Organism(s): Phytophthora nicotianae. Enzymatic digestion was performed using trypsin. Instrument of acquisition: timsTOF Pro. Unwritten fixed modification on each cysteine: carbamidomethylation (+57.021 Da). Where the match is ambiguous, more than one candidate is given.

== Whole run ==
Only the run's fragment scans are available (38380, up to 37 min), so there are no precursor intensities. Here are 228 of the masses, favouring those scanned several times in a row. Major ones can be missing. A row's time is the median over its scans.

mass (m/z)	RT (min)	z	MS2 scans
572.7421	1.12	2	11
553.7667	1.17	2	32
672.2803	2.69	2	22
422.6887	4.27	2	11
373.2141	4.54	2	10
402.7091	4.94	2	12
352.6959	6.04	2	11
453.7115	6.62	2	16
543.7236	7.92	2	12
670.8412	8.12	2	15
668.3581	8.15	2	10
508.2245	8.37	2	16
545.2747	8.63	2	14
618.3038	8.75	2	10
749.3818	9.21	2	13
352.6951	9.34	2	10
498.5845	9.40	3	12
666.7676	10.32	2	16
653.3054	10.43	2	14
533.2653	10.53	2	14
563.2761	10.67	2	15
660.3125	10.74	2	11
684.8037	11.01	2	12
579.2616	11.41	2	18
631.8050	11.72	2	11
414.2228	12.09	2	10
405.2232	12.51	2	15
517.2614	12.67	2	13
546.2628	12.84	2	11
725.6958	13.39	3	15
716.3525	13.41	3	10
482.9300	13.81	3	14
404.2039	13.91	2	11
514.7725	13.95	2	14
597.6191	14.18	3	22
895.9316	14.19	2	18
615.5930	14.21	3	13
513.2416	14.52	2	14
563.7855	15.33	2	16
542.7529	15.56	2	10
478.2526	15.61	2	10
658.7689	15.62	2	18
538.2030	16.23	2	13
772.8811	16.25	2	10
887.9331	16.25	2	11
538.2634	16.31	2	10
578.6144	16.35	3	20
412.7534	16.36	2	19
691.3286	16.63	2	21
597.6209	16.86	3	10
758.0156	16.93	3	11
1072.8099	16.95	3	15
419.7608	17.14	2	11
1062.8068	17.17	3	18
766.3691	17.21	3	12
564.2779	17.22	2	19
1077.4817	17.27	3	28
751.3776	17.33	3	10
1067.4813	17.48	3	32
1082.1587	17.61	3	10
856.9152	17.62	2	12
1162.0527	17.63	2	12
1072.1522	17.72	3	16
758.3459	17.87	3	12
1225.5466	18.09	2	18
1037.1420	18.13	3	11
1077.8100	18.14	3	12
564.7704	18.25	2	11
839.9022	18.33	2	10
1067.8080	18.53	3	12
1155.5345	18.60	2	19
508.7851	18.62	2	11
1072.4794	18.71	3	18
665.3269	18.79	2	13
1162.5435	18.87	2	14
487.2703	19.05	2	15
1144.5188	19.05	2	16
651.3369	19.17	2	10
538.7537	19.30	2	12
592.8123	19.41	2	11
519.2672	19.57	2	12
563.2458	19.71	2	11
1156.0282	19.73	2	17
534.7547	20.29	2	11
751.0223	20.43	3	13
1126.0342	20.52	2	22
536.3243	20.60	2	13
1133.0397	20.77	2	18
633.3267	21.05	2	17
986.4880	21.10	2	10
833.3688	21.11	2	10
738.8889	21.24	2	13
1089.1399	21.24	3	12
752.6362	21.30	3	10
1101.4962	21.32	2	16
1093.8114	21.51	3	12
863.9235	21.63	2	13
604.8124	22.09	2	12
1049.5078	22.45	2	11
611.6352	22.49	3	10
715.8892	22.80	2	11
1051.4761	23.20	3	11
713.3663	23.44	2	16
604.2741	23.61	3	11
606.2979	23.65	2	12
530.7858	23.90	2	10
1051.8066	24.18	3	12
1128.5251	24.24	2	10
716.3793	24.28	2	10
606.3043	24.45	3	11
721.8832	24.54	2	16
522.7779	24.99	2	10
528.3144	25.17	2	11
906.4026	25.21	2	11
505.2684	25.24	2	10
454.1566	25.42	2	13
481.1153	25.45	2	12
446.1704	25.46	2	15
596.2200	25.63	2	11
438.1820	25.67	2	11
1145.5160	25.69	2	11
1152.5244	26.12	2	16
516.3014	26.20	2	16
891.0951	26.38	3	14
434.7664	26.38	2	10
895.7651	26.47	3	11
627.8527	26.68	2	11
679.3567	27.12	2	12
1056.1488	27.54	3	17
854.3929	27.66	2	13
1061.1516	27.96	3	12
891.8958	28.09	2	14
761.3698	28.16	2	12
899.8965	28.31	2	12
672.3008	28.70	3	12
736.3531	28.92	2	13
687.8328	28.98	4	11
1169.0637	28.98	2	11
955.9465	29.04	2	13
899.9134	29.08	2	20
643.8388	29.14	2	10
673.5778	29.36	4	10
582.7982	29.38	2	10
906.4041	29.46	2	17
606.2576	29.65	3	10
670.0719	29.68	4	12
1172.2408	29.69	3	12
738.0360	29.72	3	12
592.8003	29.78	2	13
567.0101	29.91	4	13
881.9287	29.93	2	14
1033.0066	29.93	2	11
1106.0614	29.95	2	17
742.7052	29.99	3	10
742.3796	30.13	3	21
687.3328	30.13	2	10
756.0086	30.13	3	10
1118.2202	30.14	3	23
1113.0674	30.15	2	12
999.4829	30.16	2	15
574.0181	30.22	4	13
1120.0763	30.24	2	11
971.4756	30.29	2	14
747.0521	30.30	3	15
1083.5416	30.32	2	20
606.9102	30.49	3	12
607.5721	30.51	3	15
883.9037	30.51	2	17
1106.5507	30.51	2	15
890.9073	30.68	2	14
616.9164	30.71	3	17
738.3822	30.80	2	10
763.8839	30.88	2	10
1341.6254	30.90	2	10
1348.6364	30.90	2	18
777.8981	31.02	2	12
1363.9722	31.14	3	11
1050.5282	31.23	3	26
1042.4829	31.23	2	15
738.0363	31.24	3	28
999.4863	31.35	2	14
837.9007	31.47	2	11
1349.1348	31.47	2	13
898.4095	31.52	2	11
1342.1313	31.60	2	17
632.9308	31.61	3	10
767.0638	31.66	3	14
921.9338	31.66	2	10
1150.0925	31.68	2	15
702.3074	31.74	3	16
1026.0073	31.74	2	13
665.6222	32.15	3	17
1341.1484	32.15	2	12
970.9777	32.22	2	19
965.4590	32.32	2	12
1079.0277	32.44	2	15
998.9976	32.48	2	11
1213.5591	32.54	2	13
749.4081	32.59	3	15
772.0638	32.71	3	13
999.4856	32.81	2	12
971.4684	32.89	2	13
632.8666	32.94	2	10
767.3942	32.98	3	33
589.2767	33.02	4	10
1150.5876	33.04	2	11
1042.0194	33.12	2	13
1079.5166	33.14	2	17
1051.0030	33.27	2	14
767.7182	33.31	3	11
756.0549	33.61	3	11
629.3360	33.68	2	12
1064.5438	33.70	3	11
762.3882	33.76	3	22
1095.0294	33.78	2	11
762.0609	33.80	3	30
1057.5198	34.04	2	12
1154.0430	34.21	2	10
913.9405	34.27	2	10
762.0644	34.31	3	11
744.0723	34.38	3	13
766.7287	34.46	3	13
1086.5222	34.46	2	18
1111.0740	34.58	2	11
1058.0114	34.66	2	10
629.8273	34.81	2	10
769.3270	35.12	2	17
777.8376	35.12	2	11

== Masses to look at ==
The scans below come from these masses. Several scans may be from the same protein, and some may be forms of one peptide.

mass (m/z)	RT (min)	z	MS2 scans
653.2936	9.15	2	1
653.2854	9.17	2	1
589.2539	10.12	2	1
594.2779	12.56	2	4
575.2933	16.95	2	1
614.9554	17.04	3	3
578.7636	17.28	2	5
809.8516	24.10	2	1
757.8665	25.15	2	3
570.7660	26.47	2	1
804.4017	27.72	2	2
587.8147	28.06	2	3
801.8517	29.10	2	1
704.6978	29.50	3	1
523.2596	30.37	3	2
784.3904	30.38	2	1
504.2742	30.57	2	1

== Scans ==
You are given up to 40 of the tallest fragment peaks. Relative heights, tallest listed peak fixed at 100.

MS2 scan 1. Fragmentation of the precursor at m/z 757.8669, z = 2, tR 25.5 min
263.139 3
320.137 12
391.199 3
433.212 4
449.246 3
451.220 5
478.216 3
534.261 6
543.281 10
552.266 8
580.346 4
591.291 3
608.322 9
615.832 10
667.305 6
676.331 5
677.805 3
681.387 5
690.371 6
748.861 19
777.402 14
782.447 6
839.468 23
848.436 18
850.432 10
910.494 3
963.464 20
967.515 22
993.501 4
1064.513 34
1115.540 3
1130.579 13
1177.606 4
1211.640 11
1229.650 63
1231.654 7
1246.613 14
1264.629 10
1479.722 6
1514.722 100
Interpreted peaks:
433.212,b4-H2O
451.220,b4
478.216,y4
534.261,b5-H2O
552.266,b5
591.291,y5
667.305,b6
676.331,y13++
690.371,y6
748.861,precursor-H2O++
777.402,y7
848.436,y8
963.464,y9
1064.513,y10
1177.606,y11
1246.613,y12-H2O
1264.629,y12
1514.722,precursor
What it could be: {"YSSLTDASVLDTDK": "99%"}
From: Heat shock protein 90-2 (L915_02025, W2JPU5)

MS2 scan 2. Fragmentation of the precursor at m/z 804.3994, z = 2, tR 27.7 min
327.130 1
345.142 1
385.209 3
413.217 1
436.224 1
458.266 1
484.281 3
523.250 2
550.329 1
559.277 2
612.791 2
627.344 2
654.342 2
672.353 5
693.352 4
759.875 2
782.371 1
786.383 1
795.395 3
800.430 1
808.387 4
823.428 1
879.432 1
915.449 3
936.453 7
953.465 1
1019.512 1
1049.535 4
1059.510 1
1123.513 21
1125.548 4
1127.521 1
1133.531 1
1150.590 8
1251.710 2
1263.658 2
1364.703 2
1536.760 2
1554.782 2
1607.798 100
Interpreted peaks:
327.130,b4-H2O
345.142,b4
436.224,y4
559.277,b6
654.342,b7-H2O
672.353,b7
693.352,y7
759.875,y15-H2O++
795.395,precursor-H2O++
800.430,b8
808.387,y8
915.449,b9
936.453,y9
1049.535,y10
1059.510,b11
1133.531,y11-NH3
1150.590,y11
1263.658,y12
1364.703,y13
1536.760,y15
1607.798,precursor
What it could be: {"AN(deam)GTLTIQDSGIGMTK": "95%"}
From: Heat shock protein 90-2 (L915_02025, W2JPU5)

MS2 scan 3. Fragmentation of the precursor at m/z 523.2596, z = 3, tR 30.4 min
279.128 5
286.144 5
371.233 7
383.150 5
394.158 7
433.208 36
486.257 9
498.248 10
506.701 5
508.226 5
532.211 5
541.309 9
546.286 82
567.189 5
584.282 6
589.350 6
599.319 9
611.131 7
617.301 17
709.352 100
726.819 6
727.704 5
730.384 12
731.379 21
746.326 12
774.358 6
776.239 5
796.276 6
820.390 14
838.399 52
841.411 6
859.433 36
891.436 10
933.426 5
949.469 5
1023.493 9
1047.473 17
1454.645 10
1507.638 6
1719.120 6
Interpreted peaks:
371.233,b3
433.208,y3
486.257,b4
546.286,y4
617.301,b5
709.352,y5
730.384,b6
820.390,y6-H2O
838.399,y6
841.411,b7-H2O
859.433,b7
What it could be: {"LKEDMLEYLEER": "99%"}
From: Heat shock protein 90-2 (L915_02025, W2JPU5)

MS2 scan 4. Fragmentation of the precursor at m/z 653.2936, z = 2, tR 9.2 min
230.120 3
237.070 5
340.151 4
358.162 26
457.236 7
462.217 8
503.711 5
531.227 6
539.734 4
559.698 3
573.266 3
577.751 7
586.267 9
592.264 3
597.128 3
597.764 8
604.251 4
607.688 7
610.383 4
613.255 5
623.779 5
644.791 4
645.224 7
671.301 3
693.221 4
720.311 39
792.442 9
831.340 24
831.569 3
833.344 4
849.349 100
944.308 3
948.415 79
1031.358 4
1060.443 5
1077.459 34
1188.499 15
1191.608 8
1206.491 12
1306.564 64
Interpreted peaks:
340.151,b3-H2O
358.162,b3
457.236,b4
462.217,y4
586.267,b5
720.311,y6
831.340,y7-H2O
849.349,y7
948.415,y8
1060.443,y9-NH3
1077.459,y9
1188.499,y10-H2O
1206.491,y10
What it could be: {"VEEVEEEEGEK": "99%"}
From: Heat shock protein 90-2 (L915_02025, W2JPU5)

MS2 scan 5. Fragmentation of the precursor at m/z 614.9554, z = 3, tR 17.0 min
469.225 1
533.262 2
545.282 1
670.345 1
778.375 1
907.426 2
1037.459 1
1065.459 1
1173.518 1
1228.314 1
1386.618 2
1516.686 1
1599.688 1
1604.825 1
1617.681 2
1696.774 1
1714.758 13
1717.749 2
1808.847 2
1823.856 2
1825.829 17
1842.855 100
Interpreted peaks:
670.345,b6
778.375,y6
907.426,y7
1173.518,y9
1386.618,b12
1516.686,b13-NH3
1599.688,y13-H2O
1617.681,y13
1696.774,b14
1714.758,y14
1842.855,precursor
What it could be: {"KPEDVTHEEYASFYK": "99%"}
From: Heat shock protein 90-2 (L915_02025, W2JPU5)

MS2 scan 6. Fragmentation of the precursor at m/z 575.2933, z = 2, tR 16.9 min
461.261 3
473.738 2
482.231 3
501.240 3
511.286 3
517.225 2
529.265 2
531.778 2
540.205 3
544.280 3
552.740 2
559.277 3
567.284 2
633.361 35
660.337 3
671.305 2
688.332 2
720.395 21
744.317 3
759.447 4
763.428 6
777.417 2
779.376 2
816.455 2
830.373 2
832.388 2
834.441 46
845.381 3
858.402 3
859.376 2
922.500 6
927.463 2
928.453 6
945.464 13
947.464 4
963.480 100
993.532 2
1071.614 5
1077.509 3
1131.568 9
Interpreted peaks:
517.225,b5
531.778,y9++
633.361,y5
720.395,y6
744.317,b7-NH3
834.441,y7
945.464,y8-H2O
963.480,y8
What it could be: {"SVENSPFIEK": "99%"}
From: Heat shock protein 90-2 (L915_02025, W2JPU5)

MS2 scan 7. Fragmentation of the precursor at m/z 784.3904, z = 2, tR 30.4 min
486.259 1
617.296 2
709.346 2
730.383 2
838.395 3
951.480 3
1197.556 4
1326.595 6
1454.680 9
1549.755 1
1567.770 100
Same neutral mass as scan 3, in a different charge state and at about the same time. Shared peaks include that scan's b4, b5, b6, y5 and y6.
Interpreted peaks:
486.259,b4
617.296,b5
709.346,y5
730.383,b6
838.395,y6
951.480,y7
1197.556,y9
1326.595,y10
1454.680,y11
1567.770,precursor
What it could be: {"LKEDMLEYLEER": "99%"}
From: Heat shock protein 90-2 (L915_02025, W2JPU5)

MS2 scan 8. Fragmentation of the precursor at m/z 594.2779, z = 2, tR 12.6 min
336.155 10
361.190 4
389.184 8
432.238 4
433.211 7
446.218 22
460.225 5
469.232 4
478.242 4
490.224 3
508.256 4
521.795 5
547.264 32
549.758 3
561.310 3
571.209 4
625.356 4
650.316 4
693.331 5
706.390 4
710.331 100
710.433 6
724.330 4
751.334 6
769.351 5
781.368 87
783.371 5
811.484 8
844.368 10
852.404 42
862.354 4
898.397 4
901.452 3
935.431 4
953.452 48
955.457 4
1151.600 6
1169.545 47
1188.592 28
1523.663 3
Interpreted peaks: none
What it could be: none found

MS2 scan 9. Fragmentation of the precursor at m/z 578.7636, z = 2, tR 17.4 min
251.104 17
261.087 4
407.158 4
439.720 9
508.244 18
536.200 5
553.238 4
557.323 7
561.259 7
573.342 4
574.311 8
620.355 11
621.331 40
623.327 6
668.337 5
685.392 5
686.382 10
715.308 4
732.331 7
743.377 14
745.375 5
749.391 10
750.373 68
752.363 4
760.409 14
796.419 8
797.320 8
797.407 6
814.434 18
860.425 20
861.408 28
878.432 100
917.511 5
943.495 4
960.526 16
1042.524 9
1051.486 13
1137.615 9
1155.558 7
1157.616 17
Interpreted peaks:
251.104,a2
261.087,b2-H2O
407.158,b3
439.720,y7++
508.244,y4
536.200,b4
621.331,y5
750.373,y6
814.434,y7-CH4SO
860.425,y7-H2O
861.408,y7-NH3
878.432,y7
What it could be: {"DYQELM(ox)N(deam)VK": "95%"}

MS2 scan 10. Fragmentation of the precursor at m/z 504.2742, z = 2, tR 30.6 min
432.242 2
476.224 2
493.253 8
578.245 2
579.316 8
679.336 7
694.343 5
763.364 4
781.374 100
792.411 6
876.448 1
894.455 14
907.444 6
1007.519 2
Interpreted peaks:
432.242,y4
579.316,y5
694.343,y6
763.364,y7-H2O
781.374,y7
876.448,y8-H2O
894.455,y8
What it could be: {"LISDFLDGK": "99%"}
From: Elicitin (AM588_10005869, A0A0W8DIG7)

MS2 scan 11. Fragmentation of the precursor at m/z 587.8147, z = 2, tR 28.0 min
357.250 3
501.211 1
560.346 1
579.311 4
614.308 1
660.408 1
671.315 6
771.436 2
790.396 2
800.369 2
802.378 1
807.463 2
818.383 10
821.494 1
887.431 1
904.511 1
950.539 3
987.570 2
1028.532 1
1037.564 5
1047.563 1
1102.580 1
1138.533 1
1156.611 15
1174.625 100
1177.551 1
Interpreted peaks:
357.250,y3
501.211,b4
579.311,precursor-NH3++
671.315,b6
800.369,b7-H2O
818.383,b7
821.494,y7
950.539,y8
1028.532,b9
1037.564,y9
1174.625,precursor
What it could be: {"HSEFIGFPIK": "99%"}
From: Heat shock protein 90-2 (L915_02025, W2JPU5)

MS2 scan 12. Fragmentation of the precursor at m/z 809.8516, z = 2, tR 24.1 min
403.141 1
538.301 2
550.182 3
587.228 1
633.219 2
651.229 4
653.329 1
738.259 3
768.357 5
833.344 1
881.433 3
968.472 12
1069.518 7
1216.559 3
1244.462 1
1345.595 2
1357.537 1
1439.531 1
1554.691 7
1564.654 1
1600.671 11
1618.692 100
Interpreted peaks:
403.141,b4
538.301,y4
550.182,b5
587.228,b6-CH4SO
633.219,b6-H2O
651.229,b6
653.329,y5
738.259,b7
768.357,y6
833.344,b8-H2O
881.433,y7
968.472,y8
1069.518,y9
1216.559,y10
1244.462,b11
1345.595,y11
1357.537,b12
1618.692,precursor
What it could be: {"SGEEM(ox)TSLDDYISR": "99%"}
From: Heat shock protein 90-2 (L915_02025, W2JPU5)

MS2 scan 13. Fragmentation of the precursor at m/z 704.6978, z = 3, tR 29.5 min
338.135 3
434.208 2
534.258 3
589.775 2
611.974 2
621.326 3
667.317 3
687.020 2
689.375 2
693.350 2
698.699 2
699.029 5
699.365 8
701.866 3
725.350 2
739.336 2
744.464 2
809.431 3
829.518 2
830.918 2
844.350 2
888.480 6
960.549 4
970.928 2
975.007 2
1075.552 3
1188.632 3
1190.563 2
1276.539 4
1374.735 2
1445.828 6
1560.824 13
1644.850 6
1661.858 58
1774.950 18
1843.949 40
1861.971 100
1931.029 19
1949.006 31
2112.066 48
Against scan 1, this peptide measures about 597.35 Da heavier. Shifted by that mass: that scan's y4 to 1075.552 (y9 here), y5 to 1188.632 (y10 here), y7 to 1374.735 (y12 here), y9 to 1560.824 (y14 here), y10 to 1661.858 (y15 here).
Interpreted peaks:
338.135,b3
534.258,b5-H2O
621.326,y17+++
698.699,precursor-H2O+++
699.029,precursor-NH3+++
699.365,precursor-NH3+++ iso1
744.464,y6
960.549,y8
975.007,y18++
1075.552,y9
1188.632,y10
1374.735,y12
1560.824,y14
1644.850,y15-NH3
1661.858,y15
1774.950,y16
1843.949,y17-H2O
1861.971,y17
1931.029,y18-H2O
1949.006,y18
2112.066,precursor
What it could be: {"YSSLTDASVLDTDKNLEIK": "99%"}
From: Heat shock protein 90-2 (L915_02025, W2JPU5)

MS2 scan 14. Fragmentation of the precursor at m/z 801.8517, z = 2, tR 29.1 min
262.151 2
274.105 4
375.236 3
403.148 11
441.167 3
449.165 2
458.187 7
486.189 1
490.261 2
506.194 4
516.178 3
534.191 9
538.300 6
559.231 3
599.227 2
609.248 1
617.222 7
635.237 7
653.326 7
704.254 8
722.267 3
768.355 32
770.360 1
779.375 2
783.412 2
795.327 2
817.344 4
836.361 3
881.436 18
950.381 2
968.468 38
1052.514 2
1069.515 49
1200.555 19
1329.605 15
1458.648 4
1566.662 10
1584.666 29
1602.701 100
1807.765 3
Compared with scan 12, this peptide measures about 16.00 Da lighter. Shared peaks include that scan's b4, y4, y5, y6, y7, y8 and y9. Shifted by that mass: that scan's b5 to 534.191, b6 to 635.237, b7 to 722.267, y10 to 1200.555, y11 to 1329.605.
Interpreted peaks:
262.151,y2
274.105,b3
375.236,y3
403.148,b4
506.194,a5
516.178,b5-H2O
534.191,b5
538.300,y4
617.222,b6-H2O
635.237,b6
653.326,y5
704.254,b7-H2O
722.267,b7
768.355,y6
817.344,b8-H2O
881.436,y7
950.381,b9
968.468,y8
1069.515,y9
1200.555,y10
1329.605,y11
1458.648,y12
1602.701,precursor
What it could be: {"SGEEMTSLDDYISR": "99%"}
From: Heat shock protein 90-2 (L915_02025, W2JPU5)

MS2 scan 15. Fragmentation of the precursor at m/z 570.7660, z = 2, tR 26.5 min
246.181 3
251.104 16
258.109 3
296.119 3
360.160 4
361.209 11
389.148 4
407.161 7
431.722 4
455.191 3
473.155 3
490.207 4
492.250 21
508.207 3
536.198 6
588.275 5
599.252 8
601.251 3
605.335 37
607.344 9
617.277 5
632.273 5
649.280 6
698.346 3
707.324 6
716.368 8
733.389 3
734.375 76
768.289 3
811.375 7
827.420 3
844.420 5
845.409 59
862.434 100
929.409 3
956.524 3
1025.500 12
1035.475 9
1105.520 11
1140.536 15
Compared with scan 9, this peptide measures about 16.00 Da lighter. The peaks in common include scan 9's b3 and b4. Shifted by that mass, divided by the ion's charge: scan 9's y4 to 492.250, y5 to 605.335, y6 to 734.375, y7 to 862.434, y7++ to 431.722.
Interpreted peaks:
246.181,y2
251.104,a2
258.109,int. QE
360.160,int. LMN(deam)
361.209,y3
389.148,b3-H2O
407.161,b3
431.722,y7++
492.250,y4
508.207,a4
536.198,b4
605.335,y5
649.280,b5
716.368,y6-H2O
734.375,y6
844.420,y7-H2O
845.409,y7-NH3
862.434,y7
1025.500,y8
What it could be: {"DYQELMN(deam)VK": "99%"}

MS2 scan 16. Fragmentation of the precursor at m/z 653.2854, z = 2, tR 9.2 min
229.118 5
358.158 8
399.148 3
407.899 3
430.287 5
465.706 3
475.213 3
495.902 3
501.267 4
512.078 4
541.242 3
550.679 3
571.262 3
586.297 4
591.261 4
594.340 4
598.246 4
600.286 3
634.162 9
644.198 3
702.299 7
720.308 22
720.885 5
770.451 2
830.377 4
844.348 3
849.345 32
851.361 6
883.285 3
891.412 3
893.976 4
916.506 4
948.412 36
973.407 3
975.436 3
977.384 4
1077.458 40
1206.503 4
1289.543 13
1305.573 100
The same precursor as scan 4 and at about the same time. Recurring here: scan 4's b3, y6, y7, y8, y9 and y10.
Interpreted peaks:
229.118,b2
358.158,b3
465.706,y8-H2O++
591.261,y5
702.299,y6-H2O
720.308,y6
844.348,b7
849.345,y7
948.412,y8
973.407,b8
1077.458,y9
1206.503,y10
1305.573,precursor
What it could be: {"VEEVEEEEGEK": "99%"}
From: Heat shock protein 90-2 (L915_02025, W2JPU5)

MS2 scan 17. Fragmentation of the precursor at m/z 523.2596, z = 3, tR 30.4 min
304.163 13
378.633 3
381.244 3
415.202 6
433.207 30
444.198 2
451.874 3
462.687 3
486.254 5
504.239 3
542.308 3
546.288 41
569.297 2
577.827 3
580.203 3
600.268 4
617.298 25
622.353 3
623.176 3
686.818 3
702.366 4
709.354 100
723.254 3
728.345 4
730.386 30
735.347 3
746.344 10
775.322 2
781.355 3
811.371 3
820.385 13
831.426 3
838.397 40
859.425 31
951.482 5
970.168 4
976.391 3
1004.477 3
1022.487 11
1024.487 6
The same precursor as scan 3 and at about the same time. Recurring here: that scan's b4, b5, b6, b7, y3, y4, y5 and y6.
Interpreted peaks:
304.163,y2
433.207,y3
486.254,b4
546.288,y4
600.268,b5-NH3
617.298,b5
709.354,y5
730.386,b6
820.385,y6-H2O
831.426,a7
838.397,y6
859.425,b7
951.482,y7
1004.477,b8-H2O
1022.487,b8
What it could be: {"LKEDMLEYLEER": "99%"}
From: Heat shock protein 90-2 (L915_02025, W2JPU5)

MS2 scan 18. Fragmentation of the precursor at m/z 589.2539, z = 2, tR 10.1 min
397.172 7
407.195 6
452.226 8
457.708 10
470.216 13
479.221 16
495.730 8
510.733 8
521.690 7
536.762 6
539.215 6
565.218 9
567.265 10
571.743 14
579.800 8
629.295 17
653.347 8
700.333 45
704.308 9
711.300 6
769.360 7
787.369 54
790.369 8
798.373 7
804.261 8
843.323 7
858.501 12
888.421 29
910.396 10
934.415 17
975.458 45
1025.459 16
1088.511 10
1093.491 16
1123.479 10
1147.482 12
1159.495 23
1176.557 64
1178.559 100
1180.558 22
Interpreted peaks:
479.221,y9-H2O++
629.295,y5
700.333,y6
769.360,y7-H2O
787.369,y7
843.323,b8
888.421,y8
975.458,y9
What it could be: {"DSSTSAYMTSK": "98%"}
From: Heat shock protein 90-2 (L915_02025, W2JPU5)

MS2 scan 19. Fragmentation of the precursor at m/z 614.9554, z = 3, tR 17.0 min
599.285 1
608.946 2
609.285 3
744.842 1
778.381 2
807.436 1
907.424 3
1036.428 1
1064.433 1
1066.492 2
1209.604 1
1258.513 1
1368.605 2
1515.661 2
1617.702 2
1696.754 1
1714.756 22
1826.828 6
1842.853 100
The same precursor as scan 5 and at about the same time. The peaks in common include that scan's b14, y6, y7, y13 and y14.
Interpreted peaks:
608.946,precursor-H2O+++
609.285,precursor-NH3+++
744.842,y12++
778.381,y6
907.424,y7
1368.605,b12-H2O
1515.661,b13-H2O
1617.702,y13
1696.754,b14
1714.756,y14
1842.853,precursor
What it could be: {"KPEDVTHEEYASFYK": "90%"}
From: Heat shock protein 90-2 (L915_02025, W2JPU5)

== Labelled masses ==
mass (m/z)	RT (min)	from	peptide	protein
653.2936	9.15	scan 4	VEEVEEEEGEK	Heat shock protein 90-2 (W2JPU5)
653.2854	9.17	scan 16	VEEVEEEEGEK	Heat shock protein 90-2 (W2JPU5)
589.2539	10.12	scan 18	DSSTSAYMTSK	Heat shock protein 90-2 (W2JPU5)
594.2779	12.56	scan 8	unassigned	-
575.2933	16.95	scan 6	SVENSPFIEK	Heat shock protein 90-2 (W2JPU5)
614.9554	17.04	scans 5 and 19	KPEDVTHEEYASFYK	Heat shock protein 90-2 (W2JPU5)
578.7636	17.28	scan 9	DYQELM(ox)N(deam)VK	-
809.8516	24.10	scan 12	SGEEM(ox)TSLDDYISR	Heat shock protein 90-2 (W2JPU5)
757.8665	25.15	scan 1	YSSLTDASVLDTDK	Heat shock protein 90-2 (W2JPU5)
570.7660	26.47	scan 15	DYQELMN(deam)VK	-
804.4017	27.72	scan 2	AN(deam)GTLTIQDSGIGMTK	Heat shock protein 90-2 (W2JPU5)
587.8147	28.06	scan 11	HSEFIGFPIK	Heat shock protein 90-2 (W2JPU5)
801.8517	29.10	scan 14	SGEEMTSLDDYISR	Heat shock protein 90-2 (W2JPU5)
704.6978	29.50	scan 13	YSSLTDASVLDTDKNLEIK	Heat shock protein 90-2 (W2JPU5)
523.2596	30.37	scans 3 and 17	LKEDMLEYLEER	Heat shock protein 90-2 (W2JPU5)
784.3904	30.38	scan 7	LKEDMLEYLEER	Heat shock protein 90-2 (W2JPU5)
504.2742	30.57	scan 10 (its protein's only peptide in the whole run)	LISDFLDGK	Elicitin (A0A0W8DIG7) (rests on one peptide)

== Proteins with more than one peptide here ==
- Scans 1, 2, 3, 4, 5, 6, 7, 11, 12, 13, 14, 16, 17, 18 and 19: 10 peptides of Heat shock protein 90-2 (L915_02025, W2JPU5). These scans cover residues 50-68, 74-89, 179-190, 199-208, 238-248, 275-289, 447-460, 478-487 and 598-608 of its 706 residues.